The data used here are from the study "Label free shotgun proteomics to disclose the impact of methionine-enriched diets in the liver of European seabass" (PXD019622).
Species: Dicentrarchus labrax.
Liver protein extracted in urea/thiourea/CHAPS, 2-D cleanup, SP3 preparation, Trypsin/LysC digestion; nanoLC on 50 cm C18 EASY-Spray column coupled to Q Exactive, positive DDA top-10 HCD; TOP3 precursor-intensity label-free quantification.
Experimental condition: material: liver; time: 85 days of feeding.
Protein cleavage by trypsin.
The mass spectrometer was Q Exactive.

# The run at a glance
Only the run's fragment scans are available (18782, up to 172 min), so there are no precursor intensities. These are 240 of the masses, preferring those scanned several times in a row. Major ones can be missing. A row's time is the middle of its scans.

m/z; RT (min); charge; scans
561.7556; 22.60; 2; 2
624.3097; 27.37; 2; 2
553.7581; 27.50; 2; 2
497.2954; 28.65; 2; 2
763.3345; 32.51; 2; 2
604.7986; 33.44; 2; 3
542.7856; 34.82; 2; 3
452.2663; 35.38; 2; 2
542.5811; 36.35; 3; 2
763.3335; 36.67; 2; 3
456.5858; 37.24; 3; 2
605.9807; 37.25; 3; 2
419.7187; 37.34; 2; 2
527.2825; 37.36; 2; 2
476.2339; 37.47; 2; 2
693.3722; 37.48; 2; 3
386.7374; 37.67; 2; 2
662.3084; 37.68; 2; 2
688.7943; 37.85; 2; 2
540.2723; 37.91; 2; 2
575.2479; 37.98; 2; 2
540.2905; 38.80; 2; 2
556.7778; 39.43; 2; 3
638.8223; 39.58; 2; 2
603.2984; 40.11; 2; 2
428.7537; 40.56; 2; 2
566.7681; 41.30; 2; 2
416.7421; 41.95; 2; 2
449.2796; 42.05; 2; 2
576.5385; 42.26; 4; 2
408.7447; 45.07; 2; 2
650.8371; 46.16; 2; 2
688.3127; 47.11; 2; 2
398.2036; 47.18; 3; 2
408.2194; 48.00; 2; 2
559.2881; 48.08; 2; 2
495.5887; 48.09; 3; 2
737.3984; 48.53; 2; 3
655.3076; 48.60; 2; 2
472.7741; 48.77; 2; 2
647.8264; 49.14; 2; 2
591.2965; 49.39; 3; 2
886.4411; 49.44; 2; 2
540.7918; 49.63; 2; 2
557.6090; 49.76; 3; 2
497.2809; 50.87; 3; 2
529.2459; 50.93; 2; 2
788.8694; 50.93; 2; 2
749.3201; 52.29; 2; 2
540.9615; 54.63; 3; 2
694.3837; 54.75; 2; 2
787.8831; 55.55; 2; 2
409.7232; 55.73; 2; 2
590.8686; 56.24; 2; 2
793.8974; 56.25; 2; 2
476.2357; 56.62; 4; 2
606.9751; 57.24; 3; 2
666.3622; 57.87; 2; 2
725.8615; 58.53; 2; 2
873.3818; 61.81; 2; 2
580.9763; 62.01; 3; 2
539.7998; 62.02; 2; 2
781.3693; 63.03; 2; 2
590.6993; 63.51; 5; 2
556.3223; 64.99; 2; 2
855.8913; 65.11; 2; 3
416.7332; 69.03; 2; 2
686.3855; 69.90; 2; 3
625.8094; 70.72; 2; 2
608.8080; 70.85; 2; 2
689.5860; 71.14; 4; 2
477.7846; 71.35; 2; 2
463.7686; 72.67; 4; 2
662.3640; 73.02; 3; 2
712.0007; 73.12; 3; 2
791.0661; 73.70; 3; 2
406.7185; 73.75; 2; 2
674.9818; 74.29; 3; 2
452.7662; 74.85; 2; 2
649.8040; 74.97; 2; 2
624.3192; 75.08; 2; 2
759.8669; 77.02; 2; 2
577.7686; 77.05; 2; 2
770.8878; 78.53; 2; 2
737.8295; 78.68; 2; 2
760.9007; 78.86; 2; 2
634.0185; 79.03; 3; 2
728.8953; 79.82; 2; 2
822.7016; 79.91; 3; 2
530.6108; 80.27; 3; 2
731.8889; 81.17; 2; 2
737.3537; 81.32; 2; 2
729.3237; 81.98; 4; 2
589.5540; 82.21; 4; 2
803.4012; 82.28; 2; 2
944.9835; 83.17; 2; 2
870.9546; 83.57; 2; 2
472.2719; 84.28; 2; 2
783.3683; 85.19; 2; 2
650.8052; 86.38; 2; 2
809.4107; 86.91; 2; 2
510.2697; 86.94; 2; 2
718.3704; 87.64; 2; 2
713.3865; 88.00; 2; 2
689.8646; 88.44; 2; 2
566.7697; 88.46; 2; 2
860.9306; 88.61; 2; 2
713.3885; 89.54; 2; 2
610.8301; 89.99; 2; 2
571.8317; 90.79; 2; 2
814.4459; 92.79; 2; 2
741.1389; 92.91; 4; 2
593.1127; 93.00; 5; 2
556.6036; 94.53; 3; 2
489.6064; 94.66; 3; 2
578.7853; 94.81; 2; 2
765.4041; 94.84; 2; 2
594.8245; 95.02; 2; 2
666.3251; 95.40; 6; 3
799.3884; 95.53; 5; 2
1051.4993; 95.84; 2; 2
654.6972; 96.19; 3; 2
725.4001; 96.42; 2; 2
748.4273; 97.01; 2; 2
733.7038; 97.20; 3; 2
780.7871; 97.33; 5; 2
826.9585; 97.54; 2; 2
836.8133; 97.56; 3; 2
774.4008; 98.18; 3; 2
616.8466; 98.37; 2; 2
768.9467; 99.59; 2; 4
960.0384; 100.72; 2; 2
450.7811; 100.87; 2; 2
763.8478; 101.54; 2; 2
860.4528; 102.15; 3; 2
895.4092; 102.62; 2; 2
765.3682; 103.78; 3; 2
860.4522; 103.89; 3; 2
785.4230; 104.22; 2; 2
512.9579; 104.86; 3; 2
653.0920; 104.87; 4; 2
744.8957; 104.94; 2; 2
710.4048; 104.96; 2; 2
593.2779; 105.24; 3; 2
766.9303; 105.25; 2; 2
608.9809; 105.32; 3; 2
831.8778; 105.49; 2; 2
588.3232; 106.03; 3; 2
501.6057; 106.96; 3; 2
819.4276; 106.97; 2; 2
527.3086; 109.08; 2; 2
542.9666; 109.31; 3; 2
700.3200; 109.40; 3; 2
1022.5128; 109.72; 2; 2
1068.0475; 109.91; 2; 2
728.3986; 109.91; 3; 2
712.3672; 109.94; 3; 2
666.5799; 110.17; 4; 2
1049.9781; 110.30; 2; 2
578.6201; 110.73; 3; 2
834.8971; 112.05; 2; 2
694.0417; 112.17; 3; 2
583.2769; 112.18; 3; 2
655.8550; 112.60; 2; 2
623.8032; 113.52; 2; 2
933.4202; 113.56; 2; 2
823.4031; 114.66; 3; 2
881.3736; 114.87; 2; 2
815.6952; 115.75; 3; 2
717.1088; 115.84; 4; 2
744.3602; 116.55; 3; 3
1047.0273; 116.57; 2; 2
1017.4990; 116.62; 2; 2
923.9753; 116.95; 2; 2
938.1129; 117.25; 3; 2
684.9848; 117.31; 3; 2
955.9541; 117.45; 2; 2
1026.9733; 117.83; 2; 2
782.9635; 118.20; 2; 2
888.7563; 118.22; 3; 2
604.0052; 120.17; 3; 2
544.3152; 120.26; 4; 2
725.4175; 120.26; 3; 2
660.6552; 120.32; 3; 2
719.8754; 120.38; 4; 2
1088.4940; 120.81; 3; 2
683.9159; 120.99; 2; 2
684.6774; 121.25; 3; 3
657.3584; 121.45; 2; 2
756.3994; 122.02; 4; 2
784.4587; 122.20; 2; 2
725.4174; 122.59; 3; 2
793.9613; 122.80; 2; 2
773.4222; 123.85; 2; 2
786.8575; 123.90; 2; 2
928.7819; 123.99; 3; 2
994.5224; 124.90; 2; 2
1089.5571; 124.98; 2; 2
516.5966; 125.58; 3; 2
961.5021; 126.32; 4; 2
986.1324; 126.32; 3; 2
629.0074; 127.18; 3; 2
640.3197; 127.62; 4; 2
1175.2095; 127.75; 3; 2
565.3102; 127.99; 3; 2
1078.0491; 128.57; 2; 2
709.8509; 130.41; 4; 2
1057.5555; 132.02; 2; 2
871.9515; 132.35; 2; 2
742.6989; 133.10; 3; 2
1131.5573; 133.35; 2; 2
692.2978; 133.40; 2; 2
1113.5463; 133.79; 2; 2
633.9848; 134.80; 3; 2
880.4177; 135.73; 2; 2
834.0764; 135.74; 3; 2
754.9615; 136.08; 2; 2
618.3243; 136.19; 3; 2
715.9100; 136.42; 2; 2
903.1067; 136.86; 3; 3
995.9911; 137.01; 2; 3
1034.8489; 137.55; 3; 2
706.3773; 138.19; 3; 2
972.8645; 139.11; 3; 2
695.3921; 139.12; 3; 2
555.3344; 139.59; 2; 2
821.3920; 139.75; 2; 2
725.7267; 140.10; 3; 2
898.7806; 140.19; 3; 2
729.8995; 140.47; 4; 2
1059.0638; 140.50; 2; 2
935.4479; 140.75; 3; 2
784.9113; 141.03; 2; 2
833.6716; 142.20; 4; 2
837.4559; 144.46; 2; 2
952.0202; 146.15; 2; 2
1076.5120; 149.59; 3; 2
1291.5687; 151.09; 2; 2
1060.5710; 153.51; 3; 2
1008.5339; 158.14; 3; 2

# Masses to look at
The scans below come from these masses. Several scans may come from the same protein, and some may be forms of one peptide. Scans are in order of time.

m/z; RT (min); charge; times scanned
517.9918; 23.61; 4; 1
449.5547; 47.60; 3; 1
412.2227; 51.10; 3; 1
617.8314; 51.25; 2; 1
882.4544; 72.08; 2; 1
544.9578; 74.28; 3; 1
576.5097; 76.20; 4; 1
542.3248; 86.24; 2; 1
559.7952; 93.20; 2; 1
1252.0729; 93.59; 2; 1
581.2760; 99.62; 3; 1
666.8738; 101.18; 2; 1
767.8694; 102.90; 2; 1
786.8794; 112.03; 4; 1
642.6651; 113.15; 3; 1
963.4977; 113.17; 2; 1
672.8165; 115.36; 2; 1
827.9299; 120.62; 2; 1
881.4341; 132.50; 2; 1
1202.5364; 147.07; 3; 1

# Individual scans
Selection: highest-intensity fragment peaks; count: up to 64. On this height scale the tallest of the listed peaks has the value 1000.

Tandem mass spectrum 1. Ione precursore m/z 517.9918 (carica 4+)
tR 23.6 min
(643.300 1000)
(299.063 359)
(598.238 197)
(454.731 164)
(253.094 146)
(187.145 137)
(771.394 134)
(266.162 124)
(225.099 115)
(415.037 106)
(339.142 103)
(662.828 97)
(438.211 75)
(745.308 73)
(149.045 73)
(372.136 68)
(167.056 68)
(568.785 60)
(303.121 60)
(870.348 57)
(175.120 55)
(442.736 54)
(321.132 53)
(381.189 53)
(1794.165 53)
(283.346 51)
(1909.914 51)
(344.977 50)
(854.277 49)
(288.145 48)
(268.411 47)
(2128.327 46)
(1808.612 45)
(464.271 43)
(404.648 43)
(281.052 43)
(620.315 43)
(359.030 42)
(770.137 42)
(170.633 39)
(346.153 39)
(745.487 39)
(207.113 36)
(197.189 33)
Peptide candidates:
1) NSHVC[+57.0215]FSTLDHKPC[+57.0215]NPR (confident)
From: a variant or close relative of Protein phosphatase 1B (ppm1bb, A0A8C4IED2)
Matched peaks: y1 +R 175.120, y5 643.300, y6 +K 771.394, y7 2+ +H 454.731, y9 2+ +LD 568.785, y11 2+ +ST 662.828, b3 +NSH 339.142, b4 +V 438.211, b5 +C[+57.0215] 598.238, b6 +F 745.308, b3-H2O 321.132, int. SH 225.099, int. DH 253.094, int. HK 266.162, int. PC[+57.0215]N 372.136, int. DHK 381.189

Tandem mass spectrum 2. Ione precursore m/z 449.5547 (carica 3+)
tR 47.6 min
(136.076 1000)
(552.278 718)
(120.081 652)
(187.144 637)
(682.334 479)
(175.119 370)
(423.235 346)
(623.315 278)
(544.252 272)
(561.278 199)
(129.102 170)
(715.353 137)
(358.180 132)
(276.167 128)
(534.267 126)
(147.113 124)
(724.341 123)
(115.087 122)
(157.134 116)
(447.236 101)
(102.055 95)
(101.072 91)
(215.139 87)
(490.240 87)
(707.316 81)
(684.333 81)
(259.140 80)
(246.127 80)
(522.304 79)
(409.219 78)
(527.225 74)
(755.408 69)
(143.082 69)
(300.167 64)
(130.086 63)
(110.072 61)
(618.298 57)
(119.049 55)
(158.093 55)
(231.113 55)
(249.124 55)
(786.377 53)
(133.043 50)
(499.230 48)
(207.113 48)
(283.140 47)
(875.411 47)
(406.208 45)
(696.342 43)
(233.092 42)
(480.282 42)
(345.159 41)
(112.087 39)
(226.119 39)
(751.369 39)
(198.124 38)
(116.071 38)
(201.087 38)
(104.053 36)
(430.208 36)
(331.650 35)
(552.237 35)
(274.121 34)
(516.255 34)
Peptide candidates:
1) KGNFNYAEFTR (confident)
From: EF-hand domain-containing protein (myl9b, A0A8P4KSD3)
Matched peaks: y1 +R 175.119, y2 +T 276.167, y3 +F 423.235, y4 +E 552.278, y5 +A 623.315, y6 +Y 786.377, b3 +KGN 300.167, b4 +F 447.236, b5 +N 561.278, b6 +Y 724.341, y1-NH3 158.093, y2-NH3 259.140, y3-NH3 406.208, y4-H2O 534.267, b3-NH3 283.140, b4-NH3 430.208, b5-NH3 544.252, b6-NH3 707.316, a6 696.342, int. AE 201.087, int. FT-H2O 231.113, int. FT 249.124, imm(E) 102.055, imm(R-NH3) 112.087, imm(F) 120.081, imm(Y) 136.076

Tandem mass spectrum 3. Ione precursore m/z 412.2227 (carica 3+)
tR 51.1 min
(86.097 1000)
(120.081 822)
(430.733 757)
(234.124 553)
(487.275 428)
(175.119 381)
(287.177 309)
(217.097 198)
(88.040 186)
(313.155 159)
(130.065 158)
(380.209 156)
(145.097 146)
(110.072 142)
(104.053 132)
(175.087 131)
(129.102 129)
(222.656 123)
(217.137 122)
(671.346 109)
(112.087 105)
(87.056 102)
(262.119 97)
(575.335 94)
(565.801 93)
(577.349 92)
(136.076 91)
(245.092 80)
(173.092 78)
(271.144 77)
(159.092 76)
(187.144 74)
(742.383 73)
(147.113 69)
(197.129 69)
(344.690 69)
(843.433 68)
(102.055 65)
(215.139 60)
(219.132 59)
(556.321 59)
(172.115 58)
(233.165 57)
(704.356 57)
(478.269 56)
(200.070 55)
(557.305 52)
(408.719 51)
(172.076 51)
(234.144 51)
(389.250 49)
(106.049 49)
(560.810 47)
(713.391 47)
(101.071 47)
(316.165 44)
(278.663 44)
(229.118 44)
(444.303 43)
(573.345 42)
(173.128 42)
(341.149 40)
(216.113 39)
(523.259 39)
Peptide candidates:
1) NFITADELRR (confident)
From: Actinin alpha 4 (actn4, A0A8C4H868)
Matched peaks: y1 +R 175.119, y3 +LR 444.303, y3 2+ 222.656, y4 +E 573.345, y4 2+ 287.177, y5 2+ +D 344.690, y6 2+ +A 380.209, y7 2+ +T 430.733, y8 2+ +I 487.275, y9 2+ +F 560.810, b2 +NF 262.119, y4-NH3 556.321, y4-NH3 2+ 278.663, y5-NH3 671.346, y6-NH3 742.383, y7-NH3 843.433, y8-H2O 2+ 478.269, b2-NH3 245.092, a1 87.056, a2 234.124, int. TA-CO 145.097, int. TA 173.092, int. IT-CO 187.144, int. IT-H2O 197.129, int. IT 215.139, imm(L/I) 86.097, imm(D) 88.040, imm(E) 102.055, imm(R-NH3) 112.087, imm(F) 120.081

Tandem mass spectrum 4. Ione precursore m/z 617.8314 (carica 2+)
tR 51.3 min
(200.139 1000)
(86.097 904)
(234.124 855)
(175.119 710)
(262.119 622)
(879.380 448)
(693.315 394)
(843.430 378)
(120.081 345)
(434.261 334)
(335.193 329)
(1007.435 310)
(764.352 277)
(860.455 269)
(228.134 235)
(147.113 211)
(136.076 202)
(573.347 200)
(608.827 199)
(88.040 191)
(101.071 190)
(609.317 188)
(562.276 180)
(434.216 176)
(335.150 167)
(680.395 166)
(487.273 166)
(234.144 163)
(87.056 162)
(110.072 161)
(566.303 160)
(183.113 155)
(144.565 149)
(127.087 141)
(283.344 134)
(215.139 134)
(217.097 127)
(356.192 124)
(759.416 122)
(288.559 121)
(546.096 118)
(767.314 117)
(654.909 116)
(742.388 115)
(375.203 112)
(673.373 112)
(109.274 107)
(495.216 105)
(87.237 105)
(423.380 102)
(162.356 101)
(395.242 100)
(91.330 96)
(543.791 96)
Same neutral mass as scan 3, in a different charge state and at about the same time. Recurring here: scan 3's b2, y1, y4 and y8 2+.
Peptide candidates:
1) NFITADELRR (confident)
From: Actinin alpha 4 (actn4, A0A8C4H868)
Matched peaks: y1 +R 175.119, y4 +ELR 573.347, y6 +AD 759.416, y7 +T 860.455, y8 2+ +I 487.273, b2 +NF 262.119, b3 +I 375.203, y6-NH3 742.388, y7-NH3 843.430, a1 87.056, a2 234.124, precursor-H2O 2+ 608.827, precursor-NH3 2+ 609.317, int. IT 215.139, imm(L/I) 86.097, imm(D) 88.040, imm(F) 120.081
Likely co-fragmented peptide: NLQDAMQVC[+57.0215]R, charge 2, m/z 617.79; its peaks: b2 228.134, y2 335.150, b3 356.192, y3 434.216, y4 562.276, y5 693.315, y6 764.352, y7 879.380, y8 1007.435

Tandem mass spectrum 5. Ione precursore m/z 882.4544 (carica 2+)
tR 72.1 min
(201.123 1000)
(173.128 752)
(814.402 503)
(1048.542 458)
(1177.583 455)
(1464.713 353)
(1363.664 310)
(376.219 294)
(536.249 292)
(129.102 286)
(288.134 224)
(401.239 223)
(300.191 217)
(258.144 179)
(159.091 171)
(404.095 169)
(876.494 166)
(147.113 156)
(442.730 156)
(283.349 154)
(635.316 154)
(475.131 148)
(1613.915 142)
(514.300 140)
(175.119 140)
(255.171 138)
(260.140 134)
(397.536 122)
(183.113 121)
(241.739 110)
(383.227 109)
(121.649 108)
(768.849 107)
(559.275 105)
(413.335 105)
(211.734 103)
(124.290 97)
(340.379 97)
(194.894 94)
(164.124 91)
Peptide candidates:
1) SLVTWEGDKLVC[+57.0215]TQK (confident)
From: Cellular retinoic acid-binding protein 1 (A0A8C4E8R6)
Matched peaks: y1 +K 147.113, y3 +TQ 376.219, y4 +C[+57.0215] 536.249, y5 +V 635.316, y7 +KL 876.494, y9 +GD 1048.542, y10 +E 1177.583, y11 +W 1363.664, y12 +T 1464.713, b2 +SL 201.123, b3 +V 300.191, b4 +T 401.239, y1-H2O 129.102, y2-NH3 258.144, b2-H2O 183.113, b4-H2O 383.227, a2 173.128, int. TW-CO 260.140, int. TW 288.134, imm(W) 159.091

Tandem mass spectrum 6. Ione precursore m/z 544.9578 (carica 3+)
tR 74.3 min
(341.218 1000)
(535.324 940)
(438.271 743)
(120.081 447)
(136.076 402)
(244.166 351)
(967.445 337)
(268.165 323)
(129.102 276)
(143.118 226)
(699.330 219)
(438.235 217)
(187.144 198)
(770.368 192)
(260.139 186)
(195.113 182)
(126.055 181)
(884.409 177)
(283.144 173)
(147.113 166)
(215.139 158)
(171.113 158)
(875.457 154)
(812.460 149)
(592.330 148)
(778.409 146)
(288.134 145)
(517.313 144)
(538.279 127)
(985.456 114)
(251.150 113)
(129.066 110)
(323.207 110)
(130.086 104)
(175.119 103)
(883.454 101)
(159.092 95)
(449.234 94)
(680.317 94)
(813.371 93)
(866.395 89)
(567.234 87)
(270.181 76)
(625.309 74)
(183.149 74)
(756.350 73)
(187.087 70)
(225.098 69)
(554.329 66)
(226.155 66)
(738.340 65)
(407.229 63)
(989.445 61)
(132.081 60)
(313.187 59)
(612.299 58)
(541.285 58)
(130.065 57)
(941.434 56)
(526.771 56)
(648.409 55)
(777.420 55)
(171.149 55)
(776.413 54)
Peptide candidates:
1) TWLHSMGATLPPPPK (confident)
From: ST13 Hsp70 interacting protein (st13, A0A8C4EGS5)
Matched peaks: y1 +K 147.113, y2 +P 244.166, y3 +P 341.218, y3 2+ 171.113, y4 +P 438.271, y5 +P 535.324, y5 2+ 268.165, y6 +L 648.409, b2 +TW 288.134, b4 +LH 538.279, b5 +S 625.309, b6 +M 756.350, b7 +G 813.371, b8 +A 884.409, b9 +T 985.456, y1-H2O 129.102, y1-NH3 130.086, y2-H2O 226.155, y3-H2O 323.207, b6-H2O 738.340, b8-H2O 866.395, b9-H2O 967.445, a2 260.139, int. GA 129.066, int. TL-CO 187.144, int. PP 195.113, int. TL 215.139, int. HS 225.098, int. LH 251.150, imm(W) 159.092

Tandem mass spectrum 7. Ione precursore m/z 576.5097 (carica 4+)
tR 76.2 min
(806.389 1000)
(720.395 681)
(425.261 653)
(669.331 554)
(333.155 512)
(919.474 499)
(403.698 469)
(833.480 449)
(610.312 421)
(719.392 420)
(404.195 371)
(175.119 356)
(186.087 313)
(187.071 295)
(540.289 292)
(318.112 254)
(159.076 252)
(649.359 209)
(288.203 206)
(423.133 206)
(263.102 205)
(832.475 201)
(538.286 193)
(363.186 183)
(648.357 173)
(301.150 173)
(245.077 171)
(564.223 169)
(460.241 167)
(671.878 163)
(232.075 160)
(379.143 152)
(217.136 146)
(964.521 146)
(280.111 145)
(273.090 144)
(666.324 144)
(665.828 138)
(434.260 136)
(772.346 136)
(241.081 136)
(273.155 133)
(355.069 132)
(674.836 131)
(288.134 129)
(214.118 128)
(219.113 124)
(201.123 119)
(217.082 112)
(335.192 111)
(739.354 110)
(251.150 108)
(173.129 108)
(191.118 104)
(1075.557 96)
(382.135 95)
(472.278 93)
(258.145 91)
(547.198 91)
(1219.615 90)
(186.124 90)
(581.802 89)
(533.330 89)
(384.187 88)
Peptide candidates:
1) NAFAC[+57.0215]FDEEGSGVIHEDHLR (confident)
From: EF-hand domain-containing protein (myl9b, A0A8P4KSD3)
Matched peaks: y1 +R 175.119, y2 +L 288.203, y3 +H 425.261, y4 +D 540.289, y5 +E 669.331, y6 +H 806.389, y6 2+ 403.698, y7 +I 919.474, y7 2+ 460.241, y9 +GV 1075.557, y9 2+ 538.286, y10 2+ +S 581.802, y11 +G 1219.615, y11 2+ 610.312, y12 2+ +E 674.836, y13 2+ +E 739.354, b2 +NA 186.087, b3 +F 333.155, b4 +A 404.195, b5 +C[+57.0215] 564.223, y12-H2O 2+ 665.828, y12-NH3 2+ 666.324, b5-NH3 547.198, int. EG-CO 159.076, int. EG 187.071, int. AF-CO 191.118, int. DE-CO 217.082, int. AF 219.113, int. AC[+57.0215] 232.075, int. DE 245.077, int. IH 251.150, int. FD 263.102, int. GSGV 301.150, int. FAC[+57.0215] 379.143, int. HED 382.135, int. C[+57.0215]FD 423.133

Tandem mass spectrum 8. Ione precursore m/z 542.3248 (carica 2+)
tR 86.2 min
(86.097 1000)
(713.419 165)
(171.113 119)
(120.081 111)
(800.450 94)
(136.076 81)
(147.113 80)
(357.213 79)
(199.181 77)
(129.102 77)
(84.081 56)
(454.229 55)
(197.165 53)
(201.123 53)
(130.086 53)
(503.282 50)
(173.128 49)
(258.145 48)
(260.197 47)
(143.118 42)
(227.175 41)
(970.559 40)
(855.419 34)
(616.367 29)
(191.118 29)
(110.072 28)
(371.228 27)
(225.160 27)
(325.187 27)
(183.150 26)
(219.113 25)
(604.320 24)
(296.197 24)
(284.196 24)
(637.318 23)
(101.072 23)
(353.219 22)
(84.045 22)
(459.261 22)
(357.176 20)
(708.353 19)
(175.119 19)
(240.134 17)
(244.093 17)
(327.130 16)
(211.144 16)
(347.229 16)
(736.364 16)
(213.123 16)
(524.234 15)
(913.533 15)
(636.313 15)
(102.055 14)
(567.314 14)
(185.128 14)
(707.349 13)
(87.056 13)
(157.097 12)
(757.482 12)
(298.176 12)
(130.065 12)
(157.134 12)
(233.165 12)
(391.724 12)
Peptide candidates:
1) LGLSPLNELK (confident)
From: Tpd52 like 2b (tpd52l2b, A0A8C4DPD1)
Matched peaks: y1 +K 147.113, y2 +L 260.197, y4 +NE 503.282, y5 +L 616.367, y6 +P 713.419, y6 2+ 357.213, y7 +S 800.450, y8 +L 913.533, y9 +G 970.559, b2 +LG 171.113, b3 +L 284.196, b4 +S 371.228, y1-H2O 129.102, y1-NH3 130.086, y7-H2O 2+ 391.724, b4-H2O 353.219, a2 143.118, int. LS-CO 173.128, int. PL-CO 183.150, int. LS 201.123, int. PL 211.144, int. GLS-H2O 240.134, int. NE 244.093, int. GLS 258.145, int. LSP 298.176, int. PLN 325.187, int. LNE 357.176, int. PLNE 454.229, int. PLNEL 567.314, imm(E-H2O) 84.045, imm(K-NH3) 84.081, imm(L/I) 86.097, imm(N) 87.056, imm(E) 102.055

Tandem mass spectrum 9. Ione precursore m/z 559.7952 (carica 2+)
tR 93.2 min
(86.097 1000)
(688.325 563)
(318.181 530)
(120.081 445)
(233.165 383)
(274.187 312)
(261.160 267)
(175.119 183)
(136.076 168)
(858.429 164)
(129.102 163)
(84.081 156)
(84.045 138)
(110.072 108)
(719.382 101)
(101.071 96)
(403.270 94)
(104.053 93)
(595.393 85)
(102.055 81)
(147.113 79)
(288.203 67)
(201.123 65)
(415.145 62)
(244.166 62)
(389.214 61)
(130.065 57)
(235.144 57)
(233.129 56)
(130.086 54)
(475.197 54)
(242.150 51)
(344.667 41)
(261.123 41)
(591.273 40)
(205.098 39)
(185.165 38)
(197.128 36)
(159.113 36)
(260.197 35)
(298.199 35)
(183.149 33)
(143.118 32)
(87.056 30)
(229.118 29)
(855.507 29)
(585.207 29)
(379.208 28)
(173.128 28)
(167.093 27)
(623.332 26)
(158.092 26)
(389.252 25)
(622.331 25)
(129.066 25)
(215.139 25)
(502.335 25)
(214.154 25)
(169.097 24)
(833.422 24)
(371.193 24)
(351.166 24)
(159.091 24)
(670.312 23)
Peptide candidates:
1) LFGLPSDDVR (confident)
From: Phosphatidic acid phosphatase type 2/haloperoxidase domain-containing protein (LOC127368183, A0A8P4G3Q8)
Matched peaks: y1 +R 175.119, y2 +V 274.187, y3 +D 389.214, y5 +SD 591.273, y6 +P 688.325, y6 2+ 344.667, y8 +GL 858.429, b2 +LF 261.160, b3 +G 318.181, y1-NH3 158.092, y6-H2O 670.312, a2 233.165, int. FG 205.098, int. PSDD 415.145, imm(L/I) 86.097, imm(F) 120.081

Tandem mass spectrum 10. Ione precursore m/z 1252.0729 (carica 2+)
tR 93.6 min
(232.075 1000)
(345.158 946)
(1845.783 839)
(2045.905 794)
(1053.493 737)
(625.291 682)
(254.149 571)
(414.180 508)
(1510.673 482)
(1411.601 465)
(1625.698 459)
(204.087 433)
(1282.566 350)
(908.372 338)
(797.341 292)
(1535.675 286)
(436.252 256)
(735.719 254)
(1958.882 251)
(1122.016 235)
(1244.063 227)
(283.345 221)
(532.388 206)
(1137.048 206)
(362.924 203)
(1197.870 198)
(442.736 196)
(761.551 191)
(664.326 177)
Peptide candidates:
1) AC[+57.0215]LISLGYDVENDKQGDSEFSR (confident)
From: Actinin alpha 4 (actn4, A0A8C4H868)
Matched peaks: y5 625.291, y7 +GD 797.341, y9 +KQ 1053.493, y11 +ND 1282.566, y12 +E 1411.601, y13 +V 1510.673, y14 +D 1625.698, y16 +GY 1845.783, y17 +L 1958.882, y18 +S 2045.905, b2 +AC[+57.0215] 232.075, b3 +L 345.158, y8-NH3 908.372

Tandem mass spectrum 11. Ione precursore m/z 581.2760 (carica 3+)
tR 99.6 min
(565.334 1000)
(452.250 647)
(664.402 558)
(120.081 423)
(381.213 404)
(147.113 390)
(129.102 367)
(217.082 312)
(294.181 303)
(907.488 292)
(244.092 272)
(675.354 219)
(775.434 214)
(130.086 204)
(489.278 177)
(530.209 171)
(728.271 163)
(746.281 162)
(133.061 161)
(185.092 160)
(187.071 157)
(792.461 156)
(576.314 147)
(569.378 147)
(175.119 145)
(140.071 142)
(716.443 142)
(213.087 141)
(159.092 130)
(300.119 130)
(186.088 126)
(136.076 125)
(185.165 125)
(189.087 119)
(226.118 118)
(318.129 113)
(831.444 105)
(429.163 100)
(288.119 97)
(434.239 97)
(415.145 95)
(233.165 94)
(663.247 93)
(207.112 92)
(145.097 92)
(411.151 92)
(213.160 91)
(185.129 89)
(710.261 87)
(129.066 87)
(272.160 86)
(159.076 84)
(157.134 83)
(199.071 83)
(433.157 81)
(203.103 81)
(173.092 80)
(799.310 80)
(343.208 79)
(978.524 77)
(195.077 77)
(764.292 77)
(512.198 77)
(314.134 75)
Peptide candidates:
1) ETTDTDTADQVIASFK (confident)
From: Actinin alpha 4 (actn4, A0A8C4H868)
Matched peaks: y1 +K 147.113, y2 +F 294.181, y3 +S 381.213, y4 +A 452.250, y5 +I 565.334, y6 +V 664.402, y7 +Q 792.461, y8 +D 907.488, y9 +A 978.524, b6 663.247, b7 +T 764.292, y1-H2O 129.102, y1-NH3 130.086, y4-H2O 434.239, y7-NH3 775.434, b2-H2O 213.087, b3-H2O 314.134, b4-H2O 429.163, b5-H2O 530.209, b7-H2O 746.281, a2 203.103, int. TA-CO 145.097, int. IA-CO 157.134, int. AS 159.076, int. TA 173.092, int. IA 185.129, int. VI-CO 185.165, int. AD 187.071, int. TD-CO 189.087, int. TD-H2O 199.071, int. VI 213.160, int. TD 217.082, int. DQ 244.092, int. IAS 272.160, int. DTA 288.119, int. TTD-H2O 300.119, int. TTD 318.129, int. TDTD 433.157, imm(F) 120.081

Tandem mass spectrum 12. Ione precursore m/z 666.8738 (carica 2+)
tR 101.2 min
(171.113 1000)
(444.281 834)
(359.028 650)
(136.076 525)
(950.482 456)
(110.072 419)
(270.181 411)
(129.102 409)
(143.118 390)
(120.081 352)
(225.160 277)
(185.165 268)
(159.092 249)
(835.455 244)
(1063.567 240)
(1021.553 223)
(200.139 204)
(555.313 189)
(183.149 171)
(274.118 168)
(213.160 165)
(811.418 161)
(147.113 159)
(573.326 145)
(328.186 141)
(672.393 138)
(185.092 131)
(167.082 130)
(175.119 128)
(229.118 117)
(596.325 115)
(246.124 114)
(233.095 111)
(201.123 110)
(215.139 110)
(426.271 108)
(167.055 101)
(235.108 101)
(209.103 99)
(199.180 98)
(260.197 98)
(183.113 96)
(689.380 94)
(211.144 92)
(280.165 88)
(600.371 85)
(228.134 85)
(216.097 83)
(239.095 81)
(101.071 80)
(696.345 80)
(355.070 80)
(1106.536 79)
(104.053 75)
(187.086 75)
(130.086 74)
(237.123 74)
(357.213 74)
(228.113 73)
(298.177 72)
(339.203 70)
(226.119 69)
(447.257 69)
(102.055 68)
Peptide candidates:
1) VAVLDYVEPSLK (confident)
From: thioredoxin-disulfide reductase (NADPH) (txnrd2.2, A0A8C4ICR0)
Matched peaks: y1 +K 147.113, y2 +L 260.197, y4 +PS 444.281, y5 +E 573.326, y6 +V 672.393, y7 +Y 835.455, y8 +D 950.482, y9 +L 1063.567, b2 +VA 171.113, b3 +V 270.181, y1-H2O 129.102, y1-NH3 130.086, y4-H2O 426.271, y5-H2O 555.313, y6-NH3 2+ 328.186, a2 143.118, int. PS-H2O 167.082, int. SL-H2O 183.113, int. PS 185.092, int. VL-CO 185.165, int. SL 201.123, int. VL 213.160, int. LD 229.118, int. PSL-H2O 280.165, int. PSL 298.177, imm(E) 102.055, imm(Y) 136.076

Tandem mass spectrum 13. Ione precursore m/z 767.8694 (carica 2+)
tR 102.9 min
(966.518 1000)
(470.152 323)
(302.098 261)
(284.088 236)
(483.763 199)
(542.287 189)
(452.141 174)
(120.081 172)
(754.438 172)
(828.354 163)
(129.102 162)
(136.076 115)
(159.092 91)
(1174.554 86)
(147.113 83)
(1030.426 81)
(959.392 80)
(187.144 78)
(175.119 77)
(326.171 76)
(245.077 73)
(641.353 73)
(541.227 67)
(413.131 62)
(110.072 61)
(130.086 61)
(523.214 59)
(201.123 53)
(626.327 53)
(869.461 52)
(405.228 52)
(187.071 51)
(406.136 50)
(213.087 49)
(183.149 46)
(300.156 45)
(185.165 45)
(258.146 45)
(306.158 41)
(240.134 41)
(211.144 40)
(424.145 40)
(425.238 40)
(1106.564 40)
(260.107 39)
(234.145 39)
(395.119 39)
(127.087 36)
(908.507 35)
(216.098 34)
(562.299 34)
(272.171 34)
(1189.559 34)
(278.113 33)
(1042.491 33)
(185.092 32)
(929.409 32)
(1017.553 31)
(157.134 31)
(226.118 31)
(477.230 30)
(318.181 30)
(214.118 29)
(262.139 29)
Peptide candidates:
1) [-17.0265]-QGDEGVPDLVHVMR (confident)
From: a variant or close relative of Protein phosphatase 1B (ppm1bb, A0A8C4IED2)
Matched peaks: y1 +R 175.119, y2 +M 306.158, y3 +V 405.228, y4 +H 542.287, y5 +V 641.353, y6 +L 754.438, y7 +D 869.461, y8 +P 966.518, y8 2+ 483.763, y11 2+ +EGV 626.327, b3 +[-17.0265]-QGD 284.088, b4 +E 413.131, b5 +G 470.152, b4-H2O 395.119, b5-H2O 452.141, int. PD-CO 185.092, int. EG 187.071, int. PD 213.087, int. DE 245.077, int. GDE 302.098, int. PDL 326.171, int. VPDL 425.238, int. PDLVH 562.299, imm(H) 110.072
Likely co-fragmented peptide: FVIHEFEGTGGVAMGMYNTDK, charge 3, m/z 768.35; its peaks: y1 147.113, y2 262.139, y4 477.230, y7 828.354, y8 959.392, y9 1030.426, b11 1174.554

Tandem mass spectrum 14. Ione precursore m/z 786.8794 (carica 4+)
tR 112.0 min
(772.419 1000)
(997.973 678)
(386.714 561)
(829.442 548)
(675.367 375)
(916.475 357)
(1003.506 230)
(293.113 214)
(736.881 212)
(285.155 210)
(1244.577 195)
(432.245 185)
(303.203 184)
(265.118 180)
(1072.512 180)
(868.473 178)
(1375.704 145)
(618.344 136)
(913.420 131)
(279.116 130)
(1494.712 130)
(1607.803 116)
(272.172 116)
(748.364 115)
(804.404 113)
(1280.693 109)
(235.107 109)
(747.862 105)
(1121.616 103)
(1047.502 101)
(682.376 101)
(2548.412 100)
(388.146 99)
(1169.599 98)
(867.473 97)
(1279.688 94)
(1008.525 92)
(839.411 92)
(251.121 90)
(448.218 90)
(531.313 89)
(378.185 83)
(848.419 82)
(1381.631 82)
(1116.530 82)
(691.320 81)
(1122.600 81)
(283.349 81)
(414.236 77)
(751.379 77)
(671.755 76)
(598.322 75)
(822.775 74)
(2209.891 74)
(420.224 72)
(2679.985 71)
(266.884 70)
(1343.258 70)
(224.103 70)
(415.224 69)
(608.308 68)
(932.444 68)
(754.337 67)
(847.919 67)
Peptide candidates:
1) VANYC[+57.0215]SGHLLEHILSGGADFSSGPGSVEGVK (confident)
From: Protein phosphatase 1B (ppm1bb, A0A8C4IED2)
Matched peaks: y3 +GVK 303.203, y4 +E 432.245, y5 +V 531.313, y6 +S 618.344, y7 +G 675.367, y8 +P 772.419, y8 2+ 386.714, y9 +G 829.442, y9 2+ 415.224, y10 +S 916.475, y11 +S 1003.506, b3 +VAN 285.155, b4 +Y 448.218, b11 1244.577, b12 +H 1381.631, b12 2+ 691.320, b13 +I 1494.712, b13 2+ 747.862, b14 +L 1607.803, b14 2+ 804.404, b15 2+ +S 847.919, b19 2+ 997.973, y4-H2O 414.236, b15-NH3 2+ 839.411, a4 420.224, int. FS 235.107, b13 2+ M+1 748.364, b15 2+ M+1 848.419

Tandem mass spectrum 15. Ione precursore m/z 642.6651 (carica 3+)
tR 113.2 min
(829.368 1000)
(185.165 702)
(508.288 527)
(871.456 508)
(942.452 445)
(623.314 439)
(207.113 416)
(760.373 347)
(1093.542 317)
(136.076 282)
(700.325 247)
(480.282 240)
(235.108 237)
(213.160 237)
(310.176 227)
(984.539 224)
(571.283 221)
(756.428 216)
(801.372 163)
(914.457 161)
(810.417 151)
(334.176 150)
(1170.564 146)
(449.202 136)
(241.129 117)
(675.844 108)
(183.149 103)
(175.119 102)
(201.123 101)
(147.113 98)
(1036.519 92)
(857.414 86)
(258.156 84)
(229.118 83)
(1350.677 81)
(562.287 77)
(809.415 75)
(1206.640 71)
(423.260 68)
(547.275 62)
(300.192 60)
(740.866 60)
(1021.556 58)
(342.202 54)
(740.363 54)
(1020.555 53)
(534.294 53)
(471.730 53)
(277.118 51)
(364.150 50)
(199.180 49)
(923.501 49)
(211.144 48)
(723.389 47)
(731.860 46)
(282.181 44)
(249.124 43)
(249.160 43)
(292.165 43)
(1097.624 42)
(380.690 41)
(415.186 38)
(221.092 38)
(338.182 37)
Peptide candidates:
1) TRPTDEELLDLYGLYK (confident)
From: Acyl-CoA binding domain containing 7 (A0A8C4I8X7)
Matched peaks: y1 +K 147.113, y2 +Y 310.176, y3 +L 423.260, y4 +G 480.282, y6 +LY 756.428, y7 +D 871.456, y8 +L 984.539, y9 +L 1097.624, b2 +TR 258.156, b5 +PTD 571.283, b6 +E 700.325, b7 +E 829.368, b7 2+ 415.186, b8 +L 942.452, b8 2+ 471.730, b10 +LD 1170.564, y2-H2O 292.165, b2-NH3 241.129, b3-NH3 338.182, a7 801.372, a8 914.457, int. LD-CO 201.123, int. YG 221.092, int. LD 229.118, int. LYG 334.176, int. LLD 342.202, int. DLYG 449.202, imm(Y) 136.076

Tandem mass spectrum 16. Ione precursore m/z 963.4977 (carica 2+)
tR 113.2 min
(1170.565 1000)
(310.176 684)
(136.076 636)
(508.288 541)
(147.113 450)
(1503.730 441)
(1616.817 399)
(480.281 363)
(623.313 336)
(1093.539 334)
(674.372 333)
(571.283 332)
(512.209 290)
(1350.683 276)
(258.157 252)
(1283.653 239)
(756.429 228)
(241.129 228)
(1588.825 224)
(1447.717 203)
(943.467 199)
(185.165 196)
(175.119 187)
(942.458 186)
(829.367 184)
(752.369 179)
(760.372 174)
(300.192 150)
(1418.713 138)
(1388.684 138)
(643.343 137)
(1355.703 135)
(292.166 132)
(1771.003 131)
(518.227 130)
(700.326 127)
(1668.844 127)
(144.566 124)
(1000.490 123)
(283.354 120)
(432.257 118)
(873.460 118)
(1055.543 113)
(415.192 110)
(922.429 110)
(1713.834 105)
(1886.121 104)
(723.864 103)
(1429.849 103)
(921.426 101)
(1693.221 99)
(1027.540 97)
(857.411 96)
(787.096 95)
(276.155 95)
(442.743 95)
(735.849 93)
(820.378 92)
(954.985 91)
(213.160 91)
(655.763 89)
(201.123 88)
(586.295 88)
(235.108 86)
Same neutral mass as scan 15, in a different charge state and at about the same time. Shared peaks include scan 15's b6, b7, b8, b10, y1, y2, y4 and y6.
Peptide candidates:
1) TRPTDEELLDLYGLYK (confident)
From: Acyl-CoA binding domain containing 7 (A0A8C4I8X7)
Matched peaks: y1 +K 147.113, y2 +Y 310.176, y4 +GL 480.281, y5 +Y 643.343, y6 +L 756.429, y11 1355.703, y14 +PTD 1668.844, b2 +TR 258.157, b5 +PTD 571.283, b6 +E 700.326, b7 +E 829.367, b8 +L 942.458, b9 +L 1055.543, b10 +D 1170.565, b11 +L 1283.653, b12 2+ +Y 723.864, b13 +G 1503.730, b13 2+ 752.369, b14 +L 1616.817, y2-H2O 292.166, b2-NH3 241.129, a9 1027.540, a14 1588.825, precursor-NH3 2+ 954.985, imm(Y) 136.076, b8 M+1 943.467

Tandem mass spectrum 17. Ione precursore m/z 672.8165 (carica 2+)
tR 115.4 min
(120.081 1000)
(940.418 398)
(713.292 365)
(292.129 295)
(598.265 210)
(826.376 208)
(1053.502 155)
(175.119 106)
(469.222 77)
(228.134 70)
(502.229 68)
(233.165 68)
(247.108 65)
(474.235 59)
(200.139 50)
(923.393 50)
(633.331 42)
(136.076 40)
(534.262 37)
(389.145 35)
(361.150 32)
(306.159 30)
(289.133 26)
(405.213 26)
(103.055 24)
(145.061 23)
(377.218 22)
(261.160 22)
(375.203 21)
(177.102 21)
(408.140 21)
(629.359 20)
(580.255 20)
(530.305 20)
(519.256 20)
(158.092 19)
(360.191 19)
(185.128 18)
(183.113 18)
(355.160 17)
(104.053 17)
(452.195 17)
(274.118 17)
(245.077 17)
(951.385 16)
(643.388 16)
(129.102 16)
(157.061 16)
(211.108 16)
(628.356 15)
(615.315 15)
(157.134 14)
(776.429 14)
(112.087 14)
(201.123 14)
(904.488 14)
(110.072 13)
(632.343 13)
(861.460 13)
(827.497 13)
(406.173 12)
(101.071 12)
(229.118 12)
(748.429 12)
Peptide candidates:
1) SGFLNIDEYMR (confident)
From: Protein phosphatase 1B (ppm1bb, A0A8C4IED2)
Matched peaks: y1 +R 175.119, y2 +M 306.159, y3 +Y 469.222, y4 +E 598.265, y5 +D 713.292, y6 +I 826.376, y7 +N 940.418, y8 +L 1053.502, b2 +SG 145.061, b3 +F 292.129, b4 +L 405.213, b5 +N 519.256, b6 +I 632.343, y1-NH3 158.092, y2-NH3 289.133, y3-NH3 452.195, y4-H2O 580.255, y7-NH3 923.393, b3-H2O 274.118, b5-NH3 502.229, b6-NH3 615.315, a4 377.218, int. LN-CO 200.139, int. ID-CO 201.123, int. LN 228.134, int. ID 229.118, int. FL-CO 233.165, int. DE 245.077, int. FL 261.160, int. FLN 375.203, int. DEY 408.140, imm(M) 104.053, imm(R-NH3) 112.087, imm(F) 120.081, imm(Y) 136.076

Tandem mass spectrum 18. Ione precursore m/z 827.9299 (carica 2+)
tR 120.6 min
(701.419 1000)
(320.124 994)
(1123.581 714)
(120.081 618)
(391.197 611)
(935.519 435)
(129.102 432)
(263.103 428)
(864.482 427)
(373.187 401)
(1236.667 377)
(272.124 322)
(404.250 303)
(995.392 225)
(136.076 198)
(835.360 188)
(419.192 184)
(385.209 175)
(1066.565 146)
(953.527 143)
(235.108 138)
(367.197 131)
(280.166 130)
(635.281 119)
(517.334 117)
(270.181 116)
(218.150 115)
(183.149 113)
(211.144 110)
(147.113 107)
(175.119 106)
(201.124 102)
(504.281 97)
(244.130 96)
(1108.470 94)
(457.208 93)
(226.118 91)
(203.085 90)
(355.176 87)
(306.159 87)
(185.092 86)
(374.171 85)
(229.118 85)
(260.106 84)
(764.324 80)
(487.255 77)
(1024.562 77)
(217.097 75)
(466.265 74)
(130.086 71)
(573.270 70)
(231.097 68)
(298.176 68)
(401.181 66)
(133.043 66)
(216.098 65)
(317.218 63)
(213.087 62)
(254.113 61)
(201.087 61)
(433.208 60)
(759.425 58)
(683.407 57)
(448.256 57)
Peptide candidates:
1) FDGVLGMAYPSISVAK (confident)
From: Peptidase A1 domain-containing protein (napsa, A0A8C4DUY8)
Matched peaks: y1 +K 147.113, y2 +A 218.150, y3 +V 317.218, y4 +S 404.250, y5 +I 517.334, y7 +PS 701.419, y8 +Y 864.482, y9 +A 935.519, y10 +M 1066.565, y11 +G 1123.581, y12 +L 1236.667, b2 +FD 263.103, b3 +G 320.124, b4 +V 419.192, y1-H2O 129.102, y1-NH3 130.086, y2-NH3 201.124, y7-H2O 683.407, b4-H2O 401.181, a2 235.108, a4 391.197, int. PS 185.092, int. MA 203.085, int. GMA 260.106, int. GVL 270.181, int. DGV 272.124, int. PSI-H2O 280.166, int. PSI 298.176, int. DGVL 385.209, imm(F) 120.081, imm(Y) 136.076

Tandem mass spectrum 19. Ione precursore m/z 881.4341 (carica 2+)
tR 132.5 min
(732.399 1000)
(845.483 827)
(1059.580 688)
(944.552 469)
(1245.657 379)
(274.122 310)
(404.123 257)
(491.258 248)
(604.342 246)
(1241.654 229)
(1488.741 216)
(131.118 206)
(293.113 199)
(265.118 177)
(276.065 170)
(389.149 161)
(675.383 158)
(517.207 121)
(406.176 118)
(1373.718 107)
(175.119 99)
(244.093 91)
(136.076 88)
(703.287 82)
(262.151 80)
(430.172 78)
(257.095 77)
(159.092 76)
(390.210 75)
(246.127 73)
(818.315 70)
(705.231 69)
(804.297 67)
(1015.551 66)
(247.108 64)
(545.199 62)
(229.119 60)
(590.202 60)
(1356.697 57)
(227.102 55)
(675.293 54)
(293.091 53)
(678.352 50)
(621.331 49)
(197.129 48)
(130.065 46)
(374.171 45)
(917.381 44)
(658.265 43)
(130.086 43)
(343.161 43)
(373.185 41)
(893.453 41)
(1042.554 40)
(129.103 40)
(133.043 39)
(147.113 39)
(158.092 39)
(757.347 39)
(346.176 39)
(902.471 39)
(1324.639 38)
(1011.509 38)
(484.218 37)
Peptide candidates:
1) IC[+57.0215]DQWDVLGALTQSR (confident)
From: Actinin alpha 4 (actn4, A0A8C4H868)
Matched peaks: y1 +R 175.119, y2 +S 262.151, y3 +Q 390.210, y4 +T 491.258, y5 +L 604.342, y6 +A 675.383, y7 +G 732.399, y8 +L 845.483, y9 +V 944.552, y10 +D 1059.580, y11 +W 1245.657, y12 +Q 1373.718, y13 +D 1488.741, b2 +IC[+57.0215] 274.122, b3 +D 389.149, b4 +Q 517.207, b5 +W 703.287, b6 +D 818.315, b7 +V 917.381, y1-NH3 158.092, y3-NH3 373.185, y10-NH3 1042.554, y12-NH3 1356.697, y12-H2O 2+ 678.352, a2 246.127, a5 675.293, int. DQ 244.093, int. C[+57.0215]D 276.065, int. C[+57.0215]DQ 404.123, int. DQW 430.172, int. DQWD 545.199, int. C[+57.0215]DQW 590.202, imm(C(cam)) 133.043, imm(W) 159.092

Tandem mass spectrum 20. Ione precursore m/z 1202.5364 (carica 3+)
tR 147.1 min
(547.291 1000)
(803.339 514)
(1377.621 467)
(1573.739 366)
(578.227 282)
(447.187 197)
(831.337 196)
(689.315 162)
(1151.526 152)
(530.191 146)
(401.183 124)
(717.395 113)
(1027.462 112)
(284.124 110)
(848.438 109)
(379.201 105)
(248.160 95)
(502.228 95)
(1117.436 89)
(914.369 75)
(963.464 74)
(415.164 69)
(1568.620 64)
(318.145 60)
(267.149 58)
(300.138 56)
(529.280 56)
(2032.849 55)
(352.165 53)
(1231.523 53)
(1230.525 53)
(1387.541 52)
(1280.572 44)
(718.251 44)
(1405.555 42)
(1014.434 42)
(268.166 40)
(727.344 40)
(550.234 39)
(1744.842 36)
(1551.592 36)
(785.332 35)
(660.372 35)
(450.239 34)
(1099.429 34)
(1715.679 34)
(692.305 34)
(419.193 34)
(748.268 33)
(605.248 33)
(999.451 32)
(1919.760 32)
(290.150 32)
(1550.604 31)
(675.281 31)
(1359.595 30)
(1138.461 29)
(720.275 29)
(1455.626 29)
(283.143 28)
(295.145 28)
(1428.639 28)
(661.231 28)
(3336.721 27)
Peptide candidates: no peptide assigned

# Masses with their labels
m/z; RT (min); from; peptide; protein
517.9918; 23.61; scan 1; NSHVC[+57.0215]FSTLDHKPC[+57.0215]NPR; a variant or close relative of ppm1bb
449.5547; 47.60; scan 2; KGNFNYAEFTR; myl9b
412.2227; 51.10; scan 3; NFITADELRR; actn4
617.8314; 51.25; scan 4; NFITADELRR; actn4
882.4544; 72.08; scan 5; SLVTWEGDKLVC[+57.0215]TQK; Cellular retinoic acid-binding protein 1 (A0A8C4E8R6)
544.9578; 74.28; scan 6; TWLHSMGATLPPPPK; st13
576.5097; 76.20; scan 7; NAFAC[+57.0215]FDEEGSGVIHEDHLR; myl9b
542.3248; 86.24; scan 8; LGLSPLNELK; tpd52l2b
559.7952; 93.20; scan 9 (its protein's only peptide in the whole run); LFGLPSDDVR; Phosphatidic acid phosphatase type 2/haloperoxidase domain-containing protein (A0A8P4G3Q8) (rests on one peptide)
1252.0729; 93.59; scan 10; AC[+57.0215]LISLGYDVENDKQGDSEFSR; actn4
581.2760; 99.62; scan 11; ETTDTDTADQVIASFK; actn4
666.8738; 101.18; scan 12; VAVLDYVEPSLK; txnrd2.2
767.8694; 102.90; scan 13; [-17.0265]-QGDEGVPDLVHVMR; a variant or close relative of ppm1bb
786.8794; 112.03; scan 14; VANYC[+57.0215]SGHLLEHILSGGADFSSGPGSVEGVK; ppm1bb
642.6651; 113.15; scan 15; TRPTDEELLDLYGLYK; Acyl-CoA binding domain containing 7 (A0A8C4I8X7)
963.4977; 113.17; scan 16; TRPTDEELLDLYGLYK; Acyl-CoA binding domain containing 7 (A0A8C4I8X7)
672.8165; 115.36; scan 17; SGFLNIDEYMR; ppm1bb
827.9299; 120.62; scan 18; FDGVLGMAYPSISVAK; napsa
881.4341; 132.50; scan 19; IC[+57.0215]DQWDVLGALTQSR; actn4
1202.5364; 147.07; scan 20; not assigned; -

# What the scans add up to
- Scans 1, 13, 14 and 17: 4 peptides of Protein phosphatase 1B (ppm1bb, A0A8C4IED2) or of its close relatives.
- Scans 2 and 7: 2 peptides of EF-hand domain-containing protein (myl9b, A0A8P4KSD3). These scans cover residues 106-125 and 152-162 of its 174 residues.
- Scans 3, 4, 10, 11 and 19: 4 peptides of Actinin alpha 4 (actn4, A0A8C4H868). These scans cover residues 490-504, 784-805, 830-845 and 852-861 of its 903 residues.